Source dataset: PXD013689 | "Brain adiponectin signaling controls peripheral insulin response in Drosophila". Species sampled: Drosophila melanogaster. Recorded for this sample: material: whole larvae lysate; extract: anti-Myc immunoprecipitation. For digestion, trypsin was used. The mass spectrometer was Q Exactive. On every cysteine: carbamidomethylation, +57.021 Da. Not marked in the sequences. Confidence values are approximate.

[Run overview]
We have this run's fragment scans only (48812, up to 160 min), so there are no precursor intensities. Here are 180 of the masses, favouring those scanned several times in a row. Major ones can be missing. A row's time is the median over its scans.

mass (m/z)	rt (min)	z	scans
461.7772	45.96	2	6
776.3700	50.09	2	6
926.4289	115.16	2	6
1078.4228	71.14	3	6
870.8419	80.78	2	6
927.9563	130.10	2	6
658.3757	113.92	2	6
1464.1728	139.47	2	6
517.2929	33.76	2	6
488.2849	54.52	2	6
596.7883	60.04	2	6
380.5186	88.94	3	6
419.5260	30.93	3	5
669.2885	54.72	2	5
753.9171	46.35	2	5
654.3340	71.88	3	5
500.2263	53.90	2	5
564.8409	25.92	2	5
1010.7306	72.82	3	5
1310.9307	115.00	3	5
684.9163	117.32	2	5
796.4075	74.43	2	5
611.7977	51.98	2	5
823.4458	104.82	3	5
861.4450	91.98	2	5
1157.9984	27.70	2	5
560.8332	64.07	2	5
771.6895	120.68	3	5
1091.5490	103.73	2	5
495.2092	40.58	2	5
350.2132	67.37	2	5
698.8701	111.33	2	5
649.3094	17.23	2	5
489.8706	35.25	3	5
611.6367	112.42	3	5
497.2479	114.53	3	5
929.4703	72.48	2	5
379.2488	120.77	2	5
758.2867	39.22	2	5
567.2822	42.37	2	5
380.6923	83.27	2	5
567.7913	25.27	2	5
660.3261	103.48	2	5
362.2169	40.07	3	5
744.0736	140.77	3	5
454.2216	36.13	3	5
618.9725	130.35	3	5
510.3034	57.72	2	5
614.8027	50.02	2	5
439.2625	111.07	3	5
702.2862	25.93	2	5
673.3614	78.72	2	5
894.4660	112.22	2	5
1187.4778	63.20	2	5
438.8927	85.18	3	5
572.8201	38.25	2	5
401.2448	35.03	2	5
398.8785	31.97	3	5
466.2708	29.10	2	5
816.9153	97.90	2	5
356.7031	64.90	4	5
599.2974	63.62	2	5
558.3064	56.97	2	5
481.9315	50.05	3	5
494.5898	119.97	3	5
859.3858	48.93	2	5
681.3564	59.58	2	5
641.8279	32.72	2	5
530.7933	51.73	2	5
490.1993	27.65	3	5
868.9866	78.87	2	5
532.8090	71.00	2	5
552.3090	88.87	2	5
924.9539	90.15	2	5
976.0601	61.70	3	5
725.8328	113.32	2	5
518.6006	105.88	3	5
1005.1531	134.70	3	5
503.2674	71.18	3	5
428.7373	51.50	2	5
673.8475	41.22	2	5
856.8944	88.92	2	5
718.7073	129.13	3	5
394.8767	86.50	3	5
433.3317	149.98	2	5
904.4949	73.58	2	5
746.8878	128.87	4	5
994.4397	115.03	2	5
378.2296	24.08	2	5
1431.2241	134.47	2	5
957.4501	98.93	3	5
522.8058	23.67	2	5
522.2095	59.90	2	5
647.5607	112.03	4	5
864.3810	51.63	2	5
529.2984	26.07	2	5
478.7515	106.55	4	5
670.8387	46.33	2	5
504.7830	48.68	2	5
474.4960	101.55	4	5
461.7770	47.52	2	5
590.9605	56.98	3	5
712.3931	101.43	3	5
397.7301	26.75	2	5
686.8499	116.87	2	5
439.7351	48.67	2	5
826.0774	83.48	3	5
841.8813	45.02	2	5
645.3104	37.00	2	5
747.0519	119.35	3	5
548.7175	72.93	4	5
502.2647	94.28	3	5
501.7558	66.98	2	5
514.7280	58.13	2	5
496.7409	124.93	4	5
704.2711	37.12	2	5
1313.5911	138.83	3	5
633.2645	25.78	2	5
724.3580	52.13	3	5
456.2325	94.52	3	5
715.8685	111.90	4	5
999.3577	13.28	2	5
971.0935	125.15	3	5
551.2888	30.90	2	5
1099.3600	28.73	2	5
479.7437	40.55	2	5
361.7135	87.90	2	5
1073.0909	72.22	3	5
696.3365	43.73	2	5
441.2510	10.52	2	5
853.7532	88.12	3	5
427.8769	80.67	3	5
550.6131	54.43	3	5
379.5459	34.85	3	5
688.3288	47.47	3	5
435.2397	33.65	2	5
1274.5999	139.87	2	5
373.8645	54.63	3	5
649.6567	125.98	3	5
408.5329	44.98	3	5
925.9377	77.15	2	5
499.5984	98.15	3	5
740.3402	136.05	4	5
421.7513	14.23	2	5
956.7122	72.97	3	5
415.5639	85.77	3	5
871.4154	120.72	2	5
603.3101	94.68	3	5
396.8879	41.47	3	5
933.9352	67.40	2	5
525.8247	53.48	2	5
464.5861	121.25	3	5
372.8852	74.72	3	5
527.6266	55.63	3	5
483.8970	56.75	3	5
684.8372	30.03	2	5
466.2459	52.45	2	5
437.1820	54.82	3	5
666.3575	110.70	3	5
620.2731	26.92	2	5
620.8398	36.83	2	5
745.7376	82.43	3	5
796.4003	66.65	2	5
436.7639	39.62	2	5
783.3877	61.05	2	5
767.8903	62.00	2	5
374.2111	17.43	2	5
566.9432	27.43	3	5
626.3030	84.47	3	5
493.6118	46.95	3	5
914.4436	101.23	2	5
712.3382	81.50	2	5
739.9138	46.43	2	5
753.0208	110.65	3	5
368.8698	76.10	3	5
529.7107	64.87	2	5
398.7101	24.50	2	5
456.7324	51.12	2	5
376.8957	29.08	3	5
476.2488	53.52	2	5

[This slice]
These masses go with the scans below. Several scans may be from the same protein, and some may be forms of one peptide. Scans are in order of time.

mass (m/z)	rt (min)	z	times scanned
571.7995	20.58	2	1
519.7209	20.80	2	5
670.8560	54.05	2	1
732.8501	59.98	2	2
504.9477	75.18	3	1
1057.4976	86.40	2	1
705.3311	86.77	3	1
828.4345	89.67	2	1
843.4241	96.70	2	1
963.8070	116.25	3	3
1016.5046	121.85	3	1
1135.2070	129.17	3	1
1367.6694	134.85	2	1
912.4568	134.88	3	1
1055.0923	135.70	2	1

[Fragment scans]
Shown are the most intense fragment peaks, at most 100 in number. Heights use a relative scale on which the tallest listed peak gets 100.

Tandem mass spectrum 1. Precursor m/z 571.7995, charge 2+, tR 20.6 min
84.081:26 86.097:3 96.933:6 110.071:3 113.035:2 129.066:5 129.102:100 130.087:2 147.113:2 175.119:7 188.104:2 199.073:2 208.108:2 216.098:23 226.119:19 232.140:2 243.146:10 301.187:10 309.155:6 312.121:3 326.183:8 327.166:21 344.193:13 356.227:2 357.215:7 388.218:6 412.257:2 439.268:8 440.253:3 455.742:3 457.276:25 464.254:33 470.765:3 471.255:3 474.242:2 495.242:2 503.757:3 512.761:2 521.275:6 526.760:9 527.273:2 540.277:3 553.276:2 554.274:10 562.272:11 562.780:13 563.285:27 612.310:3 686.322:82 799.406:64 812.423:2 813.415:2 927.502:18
Annotated peaks: [(84.081, "Imm-K-NH3"), (86.097, "Imm-L/I"), (175.119, "y1"), (188.104, "a2"), (199.073, "b2-NH3"), (216.098, "b2"), (232.140, "y2"), (243.146, "int(NK)"), (326.183, "b3-H2O"), (327.166, "b3-NH3"), (344.193, "b3"), (356.227, "int(NKI)"), (357.215, "int(KID)"), (439.268, "b4-H2O"), (440.253, "b4-NH3"), (455.742, "y8-NH3²⁺"), (457.276, "b4"), (464.254, "y8²⁺"), (471.255, "int(NKID)"), (474.242, "y4"), (512.761, "y9-NH3²⁺"), (521.275, "y9²⁺"), (563.285, "precursor-NH3²⁺"), (686.322, "y6"), (799.406, "y7"), (927.502, "y8")]
Plausible peptides: {"TNKIDPNQGR": "99%"}

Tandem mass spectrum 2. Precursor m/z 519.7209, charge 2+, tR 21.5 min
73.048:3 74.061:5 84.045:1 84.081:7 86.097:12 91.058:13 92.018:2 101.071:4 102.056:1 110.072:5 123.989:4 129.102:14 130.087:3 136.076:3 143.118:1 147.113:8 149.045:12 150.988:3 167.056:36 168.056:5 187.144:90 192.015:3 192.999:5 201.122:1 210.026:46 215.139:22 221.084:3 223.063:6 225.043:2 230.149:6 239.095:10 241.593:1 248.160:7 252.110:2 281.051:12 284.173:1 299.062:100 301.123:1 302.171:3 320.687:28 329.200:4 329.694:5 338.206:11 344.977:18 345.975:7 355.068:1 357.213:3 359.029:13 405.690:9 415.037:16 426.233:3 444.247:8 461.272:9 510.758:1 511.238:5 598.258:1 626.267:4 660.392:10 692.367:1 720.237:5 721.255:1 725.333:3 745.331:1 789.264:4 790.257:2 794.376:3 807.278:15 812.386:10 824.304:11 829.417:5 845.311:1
Annotated peaks: no ion series assigned
Plausible peptides: unknown

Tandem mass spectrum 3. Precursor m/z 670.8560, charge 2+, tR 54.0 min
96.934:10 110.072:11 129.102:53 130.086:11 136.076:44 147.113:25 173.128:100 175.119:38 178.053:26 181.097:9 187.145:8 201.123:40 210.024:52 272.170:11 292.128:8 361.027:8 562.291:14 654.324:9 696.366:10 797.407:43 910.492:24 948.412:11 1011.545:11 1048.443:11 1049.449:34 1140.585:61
Annotated peaks: [(136.076, "Imm-Y"), (173.128, "a2"), (175.119, "y1"), (201.123, "b2"), (562.291, "y9-NH3²⁺"), (696.366, "y5"), (797.407, "y6"), (910.492, "y7"), (1011.545, "y8"), (1140.585, "y9")]
Plausible peptides: {"TVETITYKTER": "99%"}

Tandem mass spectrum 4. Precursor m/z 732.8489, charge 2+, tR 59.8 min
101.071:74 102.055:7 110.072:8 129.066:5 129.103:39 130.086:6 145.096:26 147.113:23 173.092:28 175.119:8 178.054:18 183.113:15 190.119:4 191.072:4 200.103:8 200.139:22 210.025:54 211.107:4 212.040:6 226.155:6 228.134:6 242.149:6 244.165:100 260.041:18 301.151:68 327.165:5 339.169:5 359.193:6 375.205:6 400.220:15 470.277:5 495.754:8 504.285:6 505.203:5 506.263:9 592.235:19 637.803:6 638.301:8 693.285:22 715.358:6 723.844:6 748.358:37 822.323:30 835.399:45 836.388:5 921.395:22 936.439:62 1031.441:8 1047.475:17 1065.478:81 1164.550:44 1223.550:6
Annotated peaks: [(101.071, "Imm-Q"), (102.055, "Imm-E"), (129.103, "y1-H2O"), (130.086, "y1-NH3"), (145.096, "a2"), (147.113, "y1"), (173.092, "b2"), (200.103, "int(AQ)"), (200.139, "int(QV-CO)"), (226.155, "y2-H2O"), (228.134, "int(QV)"), (244.165, "y2"), (301.151, "b3"), (359.193, "y3"), (400.220, "b4"), (506.263, "y4"), (637.803, "y12-H2O²⁺"), (638.301, "y12-NH3²⁺"), (723.844, "precursor-H2O²⁺"), (748.358, "y7"), (835.399, "y8"), (936.439, "y9"), (1047.475, "y10-H2O"), (1065.478, "y10"), (1164.550, "y11")]
Plausible peptides: {"TAQVETSGGQFDPK": "99%"}

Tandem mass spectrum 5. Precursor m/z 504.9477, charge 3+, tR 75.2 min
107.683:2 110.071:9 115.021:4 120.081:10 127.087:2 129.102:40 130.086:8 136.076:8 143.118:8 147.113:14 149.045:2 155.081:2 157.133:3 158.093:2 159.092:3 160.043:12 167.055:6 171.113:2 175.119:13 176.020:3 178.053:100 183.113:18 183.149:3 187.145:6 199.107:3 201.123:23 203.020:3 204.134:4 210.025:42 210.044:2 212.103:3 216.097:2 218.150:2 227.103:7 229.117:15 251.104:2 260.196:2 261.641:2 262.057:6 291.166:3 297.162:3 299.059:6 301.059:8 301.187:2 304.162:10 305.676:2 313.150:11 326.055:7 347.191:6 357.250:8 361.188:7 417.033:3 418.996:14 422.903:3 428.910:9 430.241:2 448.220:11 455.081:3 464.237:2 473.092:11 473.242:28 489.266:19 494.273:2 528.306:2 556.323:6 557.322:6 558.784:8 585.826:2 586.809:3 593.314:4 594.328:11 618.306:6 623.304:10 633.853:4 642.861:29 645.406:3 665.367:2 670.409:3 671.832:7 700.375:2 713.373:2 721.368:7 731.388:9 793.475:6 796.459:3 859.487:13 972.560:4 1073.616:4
Annotated peaks: [(129.102, "y1-H2O"), (130.086, "y1-NH3"), (147.113, "y1"), (201.123, "a2"), (204.134, "y2"), (229.117, "b2"), (291.166, "y3"), (313.150, "int(PNT)"), (428.910, "y12³⁺"), (430.241, "y8²⁺"), (489.266, "y5"), (528.306, "y10-H2O²⁺"), (585.826, "y11-NH3²⁺"), (594.328, "y11²⁺"), (618.306, "y6"), (633.853, "y12-H2O²⁺"), (642.861, "y12²⁺"), (700.375, "y13²⁺"), (713.373, "y7-H2O"), (731.388, "y7"), (859.487, "y8"), (972.560, "y9"), (1073.616, "y10")]
Plausible peptides: {"LDPNTIKIEPTSGK": "99%"}

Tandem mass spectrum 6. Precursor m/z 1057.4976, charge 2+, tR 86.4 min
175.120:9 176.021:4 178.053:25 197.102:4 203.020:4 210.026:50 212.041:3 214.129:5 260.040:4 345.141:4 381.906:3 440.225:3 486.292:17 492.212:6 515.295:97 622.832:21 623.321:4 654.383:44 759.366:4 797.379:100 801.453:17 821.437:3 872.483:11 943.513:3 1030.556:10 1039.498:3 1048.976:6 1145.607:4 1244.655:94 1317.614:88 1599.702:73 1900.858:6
Annotated peaks: [(175.120, "y1"), (197.102, "b2-NH3"), (214.129, "b2"), (440.225, "b4"), (515.295, "y5"), (797.379, "b7"), (1048.976, "precursor-NH3²⁺"), (1317.614, "y12"), (1599.702, "b14"), (1900.858, "y17")]
Plausible peptides: {"GRPEEIDPSTCEIDPVSGR": "90%"}

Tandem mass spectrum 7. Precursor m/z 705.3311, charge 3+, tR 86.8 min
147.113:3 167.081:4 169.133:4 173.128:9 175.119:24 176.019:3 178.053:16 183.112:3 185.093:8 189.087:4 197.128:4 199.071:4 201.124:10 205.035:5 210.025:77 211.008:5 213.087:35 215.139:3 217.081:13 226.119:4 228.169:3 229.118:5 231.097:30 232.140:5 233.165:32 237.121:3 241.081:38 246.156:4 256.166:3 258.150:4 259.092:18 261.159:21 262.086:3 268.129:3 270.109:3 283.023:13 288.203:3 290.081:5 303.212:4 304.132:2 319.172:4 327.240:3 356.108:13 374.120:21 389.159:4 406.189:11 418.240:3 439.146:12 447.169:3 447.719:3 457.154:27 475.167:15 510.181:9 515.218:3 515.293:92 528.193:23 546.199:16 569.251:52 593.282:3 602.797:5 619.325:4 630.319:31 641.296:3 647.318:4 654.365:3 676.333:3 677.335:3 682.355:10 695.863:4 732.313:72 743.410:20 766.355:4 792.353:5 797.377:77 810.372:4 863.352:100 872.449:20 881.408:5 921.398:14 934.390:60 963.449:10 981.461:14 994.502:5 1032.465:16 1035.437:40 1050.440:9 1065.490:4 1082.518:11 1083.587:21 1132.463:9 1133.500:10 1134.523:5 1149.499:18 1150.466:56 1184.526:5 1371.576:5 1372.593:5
The same neutral mass as scan 6, at another charge and at about the same time. Shared peaks include that scan's b7, y1 and y5.
Annotated peaks: [(175.119, "y1"), (232.140, "y2"), (258.150, "y5²⁺"), (319.172, "y3"), (418.240, "y4"), (447.719, "b8²⁺"), (515.293, "y5"), (630.319, "y6"), (682.355, "b6"), (743.410, "y7"), (797.377, "b7"), (872.449, "y8"), (963.449, "b9-H2O"), (981.461, "b9"), (1065.490, "b10-NH3"), (1082.518, "b10"), (1371.576, "b12")]
Plausible peptides: {"GRPEEIDPSTCEIDPVSGR": "99%"}

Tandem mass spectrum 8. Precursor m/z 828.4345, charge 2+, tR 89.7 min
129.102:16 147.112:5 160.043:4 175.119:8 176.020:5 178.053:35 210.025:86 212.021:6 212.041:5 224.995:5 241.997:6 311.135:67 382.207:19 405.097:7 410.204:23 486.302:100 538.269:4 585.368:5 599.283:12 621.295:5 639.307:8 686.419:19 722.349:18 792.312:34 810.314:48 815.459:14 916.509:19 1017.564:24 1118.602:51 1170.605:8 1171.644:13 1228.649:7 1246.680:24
Annotated peaks: [(175.119, "y1"), (311.135, "b3"), (382.207, "a4"), (410.204, "b4"), (486.302, "y4"), (538.269, "b5"), (585.368, "y5"), (621.295, "b6-H2O"), (639.307, "b6"), (686.419, "y6"), (722.349, "b7-H2O"), (815.459, "y7"), (916.509, "y8"), (1017.564, "y9"), (1118.602, "y10"), (1228.649, "y11-H2O"), (1246.680, "y11")]
Plausible peptides: {"[Gln->pyro-Glu]-QAQVQTTTETVPITR": "99%"}

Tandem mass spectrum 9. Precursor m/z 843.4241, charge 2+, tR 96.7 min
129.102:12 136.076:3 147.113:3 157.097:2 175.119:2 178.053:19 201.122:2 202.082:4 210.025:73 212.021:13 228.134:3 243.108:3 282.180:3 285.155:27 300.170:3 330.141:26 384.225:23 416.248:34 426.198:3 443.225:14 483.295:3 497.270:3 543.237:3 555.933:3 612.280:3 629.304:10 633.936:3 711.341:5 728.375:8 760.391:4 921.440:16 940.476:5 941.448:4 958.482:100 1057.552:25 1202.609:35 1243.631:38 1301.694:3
Annotated peaks: [(129.102, "y1-H2O"), (147.113, "y1"), (202.082, "b2"), (243.108, "int(NQ)"), (300.170, "int(IW)"), (330.141, "b3"), (416.248, "y4"), (426.198, "b4-NH3"), (443.225, "b4"), (543.237, "int(PTGATD)"), (612.280, "b5-NH3"), (629.304, "b5"), (711.341, "b6-NH3"), (728.375, "b6"), (760.391, "y8"), (940.476, "y10-H2O"), (941.448, "y10-NH3"), (958.482, "y10"), (1057.552, "y11"), (1243.631, "y12")]
Plausible peptides: {"SNQIWVPTGATDPATK": "90%"}

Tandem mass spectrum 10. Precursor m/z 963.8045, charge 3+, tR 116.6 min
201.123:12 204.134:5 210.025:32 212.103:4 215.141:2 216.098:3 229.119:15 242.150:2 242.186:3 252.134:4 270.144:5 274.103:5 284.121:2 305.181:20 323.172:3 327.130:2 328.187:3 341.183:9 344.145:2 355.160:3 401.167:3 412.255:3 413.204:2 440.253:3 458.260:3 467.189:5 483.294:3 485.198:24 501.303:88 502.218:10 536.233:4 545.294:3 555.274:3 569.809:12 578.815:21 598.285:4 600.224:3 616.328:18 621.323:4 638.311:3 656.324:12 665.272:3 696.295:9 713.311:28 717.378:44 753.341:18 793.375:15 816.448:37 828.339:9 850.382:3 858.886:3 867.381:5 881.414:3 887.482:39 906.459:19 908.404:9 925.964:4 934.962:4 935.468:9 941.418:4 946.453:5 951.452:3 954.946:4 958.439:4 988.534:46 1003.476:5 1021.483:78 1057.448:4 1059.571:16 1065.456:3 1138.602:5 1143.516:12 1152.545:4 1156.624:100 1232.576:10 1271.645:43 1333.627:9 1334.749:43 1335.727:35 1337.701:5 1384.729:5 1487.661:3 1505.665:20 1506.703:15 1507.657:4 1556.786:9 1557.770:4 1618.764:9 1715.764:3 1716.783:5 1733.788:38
Annotated peaks: [(201.123, "int(VT)"), (204.134, "y2"), (212.103, "int(PN)"), (216.098, "int(NT)"), (229.119, "int(DI)"), (242.150, "y5-H2O²⁺"), (242.186, "b2"), (252.134, "int(PAT-H2O)"), (270.144, "int(PAT)"), (274.103, "int(TGD)"), (305.181, "y3"), (327.130, "int(DPN)"), (341.183, "int(PATA)"), (344.145, "int(DID)"), (401.167, "int(GDID)"), (413.204, "int(VTDP)"), (440.253, "b4-H2O"), (458.260, "b4"), (483.294, "y5-H2O"), (485.198, "int(PNTGD)"), (501.303, "y5"), (569.809, "y12-H2O²⁺"), (578.815, "y12²⁺"), (598.285, "int(PNTGDI)"), (616.328, "y6"), (621.323, "b5"), (717.378, "y7"), (753.341, "b14²⁺"), (793.375, "b7"), (816.448, "y8"), (858.886, "b16-NH3²⁺"), (887.482, "y9"), (906.459, "b8"), (925.964, "y19-H2O²⁺"), (934.962, "y19²⁺"), (935.468, "y19²⁺ M+1"), (951.452, "b18²⁺"), (988.534, "y10"), (1003.476, "b9-H2O"), (1021.483, "b9"), (1059.571, "y11"), (1138.602, "y12-H2O"), (1156.624, "y12"), (1232.576, "b11"), (1271.645, "y13"), (1333.627, "b12"), (1384.729, "y14"), (1487.661, "b14-H2O"), (1505.665, "b14"), (1556.786, "y16"), (1618.764, "b15"), (1715.764, "b16-H2O"), (1716.783, "b16-NH3"), (1733.788, "b16")]
Plausible peptides: {"IKSEYGDIDPNTGDIDPATAVTDPVTGK": "99%"}

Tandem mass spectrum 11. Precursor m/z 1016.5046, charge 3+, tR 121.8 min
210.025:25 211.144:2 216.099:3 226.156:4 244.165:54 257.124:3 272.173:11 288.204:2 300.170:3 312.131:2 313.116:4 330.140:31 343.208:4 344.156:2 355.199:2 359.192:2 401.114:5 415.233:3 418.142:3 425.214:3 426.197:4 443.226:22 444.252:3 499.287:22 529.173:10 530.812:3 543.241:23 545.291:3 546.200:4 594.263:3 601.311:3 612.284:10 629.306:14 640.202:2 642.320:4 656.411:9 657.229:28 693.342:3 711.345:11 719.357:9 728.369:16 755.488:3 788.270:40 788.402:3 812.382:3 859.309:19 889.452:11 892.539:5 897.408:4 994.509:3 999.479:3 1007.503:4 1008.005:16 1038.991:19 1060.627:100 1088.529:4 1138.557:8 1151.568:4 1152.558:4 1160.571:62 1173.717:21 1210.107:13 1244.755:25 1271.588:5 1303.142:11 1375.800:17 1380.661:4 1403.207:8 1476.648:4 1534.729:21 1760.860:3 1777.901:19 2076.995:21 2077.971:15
Against scan 9, the neutral mass is about 1361.66 Da heavier. The peaks in common include that scan's b3, b4, b5 and b6. Shifted by that mass: scan 9's y4 to 1777.901 (y16 here).
Annotated peaks: [(226.156, "y2-H2O"), (244.165, "y2"), (312.131, "b3-H2O"), (313.116, "b3-NH3"), (330.140, "b3"), (355.199, "int(VPTG)"), (359.192, "y3"), (415.233, "a4"), (425.214, "b4-H2O"), (426.197, "b4-NH3"), (443.226, "b4"), (543.241, "int(PTGATD)"), (545.291, "y5"), (601.311, "a5"), (612.284, "b5-NH3"), (629.306, "b5"), (711.345, "b6-NH3"), (719.357, "y7"), (728.369, "b6"), (889.452, "y16²⁺"), (1138.557, "b11-NH3"), (1151.568, "y22-H2O²⁺"), (1160.571, "y22²⁺"), (1210.107, "y23²⁺"), (1303.142, "y24²⁺"), (1380.661, "y12"), (1760.860, "y16-NH3"), (1777.901, "y16")]
Plausible peptides: {"SNQIWVPTGATDPATKEQQYISSSVDPK": "90%"}

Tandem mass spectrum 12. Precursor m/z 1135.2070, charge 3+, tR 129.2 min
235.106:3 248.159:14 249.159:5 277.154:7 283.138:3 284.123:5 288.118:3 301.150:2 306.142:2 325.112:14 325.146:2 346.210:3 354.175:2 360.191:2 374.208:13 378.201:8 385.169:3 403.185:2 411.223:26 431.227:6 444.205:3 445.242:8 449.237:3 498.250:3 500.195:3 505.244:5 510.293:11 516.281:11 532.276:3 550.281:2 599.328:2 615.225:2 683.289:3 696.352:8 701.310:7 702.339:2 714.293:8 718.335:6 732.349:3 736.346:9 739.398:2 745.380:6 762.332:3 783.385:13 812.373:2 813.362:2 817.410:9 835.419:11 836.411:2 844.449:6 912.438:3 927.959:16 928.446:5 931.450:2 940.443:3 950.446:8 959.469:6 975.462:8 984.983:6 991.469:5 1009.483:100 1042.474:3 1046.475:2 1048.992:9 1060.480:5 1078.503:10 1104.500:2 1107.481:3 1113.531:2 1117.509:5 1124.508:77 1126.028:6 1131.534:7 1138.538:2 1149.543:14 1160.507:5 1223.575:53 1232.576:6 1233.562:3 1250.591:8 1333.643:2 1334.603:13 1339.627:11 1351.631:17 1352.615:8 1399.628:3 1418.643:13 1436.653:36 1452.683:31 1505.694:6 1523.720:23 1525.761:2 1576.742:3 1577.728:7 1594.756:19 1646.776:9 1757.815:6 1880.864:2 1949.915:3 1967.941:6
Annotated peaks: [(235.106, "int(YA)"), (248.159, "y2"), (249.159, "a2"), (277.154, "b2"), (283.138, "int(QAT-H2O)"), (284.123, "int(GEP)"), (288.118, "int(TGE)"), (301.150, "int(QAT)"), (306.142, "int(YAA)"), (360.191, "b3-H2O"), (374.208, "int(PLY)"), (378.201, "b3"), (385.169, "int(TGEP)"), (411.223, "y3"), (431.227, "b4-H2O"), (444.205, "int(TQVD)"), (445.242, "int(PLYA)"), (449.237, "b4"), (500.195, "int(PESGE)"), (505.244, "y9²⁺"), (510.293, "y4"), (516.281, "int(PLYAA)"), (532.276, "b5-H2O"), (550.281, "b5"), (696.352, "y6"), (718.335, "b7-H2O"), (736.346, "b7"), (783.385, "y7"), (817.410, "b8-H2O"), (835.419, "b8"), (912.438, "y8"), (950.446, "b9"), (991.469, "y9-H2O"), (1009.483, "y9"), (1048.992, "y19²⁺"), (1060.480, "b10-H2O"), (1078.503, "b10"), (1107.481, "y10-NH3"), (1124.508, "y10"), (1131.534, "b11-H2O"), (1149.543, "b11"), (1223.575, "y11"), (1232.576, "b12-H2O"), (1233.562, "b12-NH3"), (1250.591, "b12"), (1334.603, "y12-NH3"), (1351.631, "y12"), (1418.643, "b14-H2O"), (1436.653, "b14"), (1452.683, "y13"), (1505.694, "y14-H2O"), (1523.720, "y14"), (1576.742, "y15-H2O"), (1577.728, "y15-NH3"), (1594.756, "y15"), (1646.776, "b16"), (1757.815, "y16"), (1880.864, "b18"), (1967.941, "y18")]
Plausible peptides: {"IYTATGEVDQATGEPLYAATQVDPESGEVYTK": "99%"}

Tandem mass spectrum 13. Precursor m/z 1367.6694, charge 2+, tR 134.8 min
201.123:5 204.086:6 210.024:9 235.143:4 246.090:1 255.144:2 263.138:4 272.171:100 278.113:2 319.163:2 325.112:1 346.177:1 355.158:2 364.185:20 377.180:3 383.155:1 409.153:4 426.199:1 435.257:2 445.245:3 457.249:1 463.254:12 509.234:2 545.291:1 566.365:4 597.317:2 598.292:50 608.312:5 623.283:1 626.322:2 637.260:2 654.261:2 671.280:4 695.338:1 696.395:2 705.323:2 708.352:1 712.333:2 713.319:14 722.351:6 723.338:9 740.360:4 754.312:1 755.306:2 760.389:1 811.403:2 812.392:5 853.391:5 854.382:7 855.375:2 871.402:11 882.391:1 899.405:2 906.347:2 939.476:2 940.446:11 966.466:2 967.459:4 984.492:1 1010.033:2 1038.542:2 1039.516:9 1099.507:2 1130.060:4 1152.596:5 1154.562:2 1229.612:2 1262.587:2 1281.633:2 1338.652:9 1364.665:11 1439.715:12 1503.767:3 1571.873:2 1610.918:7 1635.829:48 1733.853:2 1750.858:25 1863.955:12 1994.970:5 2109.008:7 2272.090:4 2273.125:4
Annotated peaks: [(201.123, "b2"), (235.143, "int(VY-CO)"), (246.090, "int(NM)"), (255.144, "y2-NH3"), (263.138, "int(VY)"), (272.171, "y2"), (278.113, "int(YN)"), (346.177, "b3-H2O"), (364.185, "b3"), (377.180, "int(VYN)"), (409.153, "int(YNM)"), (426.199, "int(YVY)"), (435.257, "a4"), (445.245, "b4-H2O"), (463.254, "b4"), (598.292, "y5"), (608.312, "b5-H2O"), (626.322, "b5"), (713.319, "y6"), (722.351, "b6-H2O"), (723.338, "b6-NH3"), (740.360, "b6"), (812.392, "y7"), (853.391, "b7-H2O"), (854.382, "b7-NH3"), (871.402, "b7"), (940.446, "y8"), (966.466, "b8-H2O"), (967.459, "b8-NH3"), (984.492, "b8"), (1039.516, "y9"), (1099.507, "b9"), (1152.596, "y10"), (1281.633, "y11"), (1338.652, "y12"), (1439.715, "y13"), (1635.829, "y15"), (1750.858, "y16"), (1863.955, "y17"), (1994.970, "y18"), (2109.008, "y19"), (2272.090, "y20")]
Plausible peptides: {"TVYVYNMIDPVTGEIVQVDPNDPR": "99%"}

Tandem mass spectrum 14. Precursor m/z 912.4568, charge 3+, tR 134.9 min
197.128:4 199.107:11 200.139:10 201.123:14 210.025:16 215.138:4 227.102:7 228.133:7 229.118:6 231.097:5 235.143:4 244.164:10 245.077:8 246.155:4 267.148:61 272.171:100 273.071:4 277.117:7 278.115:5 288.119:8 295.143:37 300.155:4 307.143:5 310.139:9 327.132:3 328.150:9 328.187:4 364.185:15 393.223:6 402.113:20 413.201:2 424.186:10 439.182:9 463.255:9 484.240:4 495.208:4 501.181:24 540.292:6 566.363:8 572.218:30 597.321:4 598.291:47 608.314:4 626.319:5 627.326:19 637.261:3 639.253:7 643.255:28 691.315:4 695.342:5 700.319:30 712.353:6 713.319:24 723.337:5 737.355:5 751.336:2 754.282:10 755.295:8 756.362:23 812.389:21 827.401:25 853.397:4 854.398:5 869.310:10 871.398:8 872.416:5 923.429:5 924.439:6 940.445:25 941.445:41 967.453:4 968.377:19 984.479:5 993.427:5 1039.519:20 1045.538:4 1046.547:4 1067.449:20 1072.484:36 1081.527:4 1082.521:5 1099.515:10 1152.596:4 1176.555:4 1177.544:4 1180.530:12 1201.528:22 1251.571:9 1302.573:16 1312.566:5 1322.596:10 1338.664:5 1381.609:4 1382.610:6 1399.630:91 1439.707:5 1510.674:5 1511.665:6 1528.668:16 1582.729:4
Annotated peaks: [(201.123, "b2"), (272.171, "y2"), (288.119, "int(TGE)"), (300.155, "int(GEI)"), (364.185, "b3"), (413.201, "int(DPVT)"), (463.255, "b4"), (484.240, "int(PVTGE)"), (597.321, "int(PVTGEI)"), (598.291, "y5"), (608.314, "b5-H2O"), (626.319, "b5"), (627.326, "b5 M+1"), (713.319, "y6"), (723.337, "b6-NH3"), (812.389, "y7"), (853.397, "b7-H2O"), (854.398, "b7-H2O M+1"), (871.398, "b7"), (923.429, "y8-NH3"), (924.439, "y8-NH3 M+1"), (940.445, "y8"), (941.445, "y8 M+1"), (967.453, "b8-NH3"), (984.479, "b8"), (1039.519, "y9"), (1099.515, "b9"), (1152.596, "y10"), (1338.664, "y12"), (1439.707, "y13"), (1582.729, "b14")]
Plausible peptides: {"TVYVYNMIDPVTGEIVQVDPNDPR via the M+1 peak": "99%"}

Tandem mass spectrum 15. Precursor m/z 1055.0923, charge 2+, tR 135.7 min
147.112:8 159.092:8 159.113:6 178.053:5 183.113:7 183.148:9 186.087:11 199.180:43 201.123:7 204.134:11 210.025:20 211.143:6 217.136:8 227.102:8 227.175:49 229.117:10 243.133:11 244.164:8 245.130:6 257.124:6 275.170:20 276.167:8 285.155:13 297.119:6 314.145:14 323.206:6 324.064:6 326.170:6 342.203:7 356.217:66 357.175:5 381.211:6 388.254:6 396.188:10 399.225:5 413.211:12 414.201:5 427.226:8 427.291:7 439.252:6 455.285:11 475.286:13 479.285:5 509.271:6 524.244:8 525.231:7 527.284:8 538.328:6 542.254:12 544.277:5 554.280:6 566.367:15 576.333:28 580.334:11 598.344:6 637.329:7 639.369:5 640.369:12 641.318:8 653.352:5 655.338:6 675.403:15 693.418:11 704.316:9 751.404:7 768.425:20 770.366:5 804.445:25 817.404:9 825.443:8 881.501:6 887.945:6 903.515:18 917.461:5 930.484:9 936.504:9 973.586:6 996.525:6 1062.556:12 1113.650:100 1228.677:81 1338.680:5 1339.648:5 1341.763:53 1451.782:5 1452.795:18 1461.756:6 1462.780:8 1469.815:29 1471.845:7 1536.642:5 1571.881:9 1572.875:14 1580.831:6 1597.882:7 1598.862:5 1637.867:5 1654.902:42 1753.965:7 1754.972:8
Annotated peaks: [(147.112, "y1"), (183.113, "int(VT-H2O)"), (183.148, "int(PI-CO)"), (186.087, "int(GQ)"), (199.180, "a2"), (201.123, "int(VT)"), (204.134, "y2"), (211.143, "int(PI)"), (227.175, "b2"), (229.117, "int(EV)"), (243.133, "int(IE)"), (257.124, "int(QQ)"), (275.170, "y3"), (285.155, "int(VGQ)"), (314.145, "int(GQQ)"), (326.170, "int(IDP)"), (342.203, "int(IEV)"), (356.217, "b3"), (357.175, "int(QID)"), (388.254, "y4"), (399.225, "int(IEVG)"), (413.211, "int(VGQQ)"), (427.226, "int(GQQI)"), (427.291, "a4"), (439.252, "int(IDPI)"), (455.285, "b4"), (475.286, "y5"), (576.333, "y6"), (639.369, "int(PIVEVT)"), (640.369, "b6"), (675.403, "y7"), (751.404, "b7-NH3"), (768.425, "b7"), (804.445, "y8"), (881.501, "b8"), (903.515, "y9"), (996.525, "b9"), (1113.650, "y11"), (1228.677, "y12"), (1341.763, "y13"), (1452.795, "y14-NH3"), (1469.815, "y14"), (1597.882, "y15"), (1637.867, "y16-NH3"), (1654.902, "y16"), (1753.965, "y17"), (1754.972, "y17 M+1")]
Plausible peptides: {"LIEVGQQIDPIVEVTSLAGK": "99%"}

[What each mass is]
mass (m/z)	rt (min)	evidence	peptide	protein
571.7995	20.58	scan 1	TNKIDPNQGR	cora
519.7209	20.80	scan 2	unknown	-
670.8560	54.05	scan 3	TVETITYKTER	cora
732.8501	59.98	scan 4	TAQVETSGGQFDPK	cora
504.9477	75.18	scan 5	LDPNTIKIEPTSGK	cora
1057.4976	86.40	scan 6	GRPEEIDPSTCEIDPVSGR	cora
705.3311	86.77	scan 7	GRPEEIDPSTCEIDPVSGR	cora
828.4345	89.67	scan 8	[Gln->pyro-Glu]-QAQVQTTTETVPITR	cora
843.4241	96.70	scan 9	SNQIWVPTGATDPATK	cora
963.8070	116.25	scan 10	IKSEYGDIDPNTGDIDPATAVTDPVTGK	cora
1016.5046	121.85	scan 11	SNQIWVPTGATDPATKEQQYISSSVDPK	cora
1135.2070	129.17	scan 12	IYTATGEVDQATGEPLYAATQVDPESGEVYTK	cora
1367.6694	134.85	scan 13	TVYVYNMIDPVTGEIVQVDPNDPR	cora
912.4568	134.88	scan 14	TVYVYNMIDPVTGEIVQVDPNDPR via the M+1 peak	cora
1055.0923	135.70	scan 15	LIEVGQQIDPIVEVTSLAGK	cora

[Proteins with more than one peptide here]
- Scans 1, 3, 4, 5, 6, 7, 8, 9, 10, 11, 12, 13, 14 and 15: 12 peptides of Protein 4.1 homolog (cora, Q9V8R9). These scans cover residues 975-1004, 1016-1029, 1126-1153, 1177-1222, 1248-1266, 1274-1297, 1322-1349, 1365-1379 and 1635-1645 of its 1698 residues.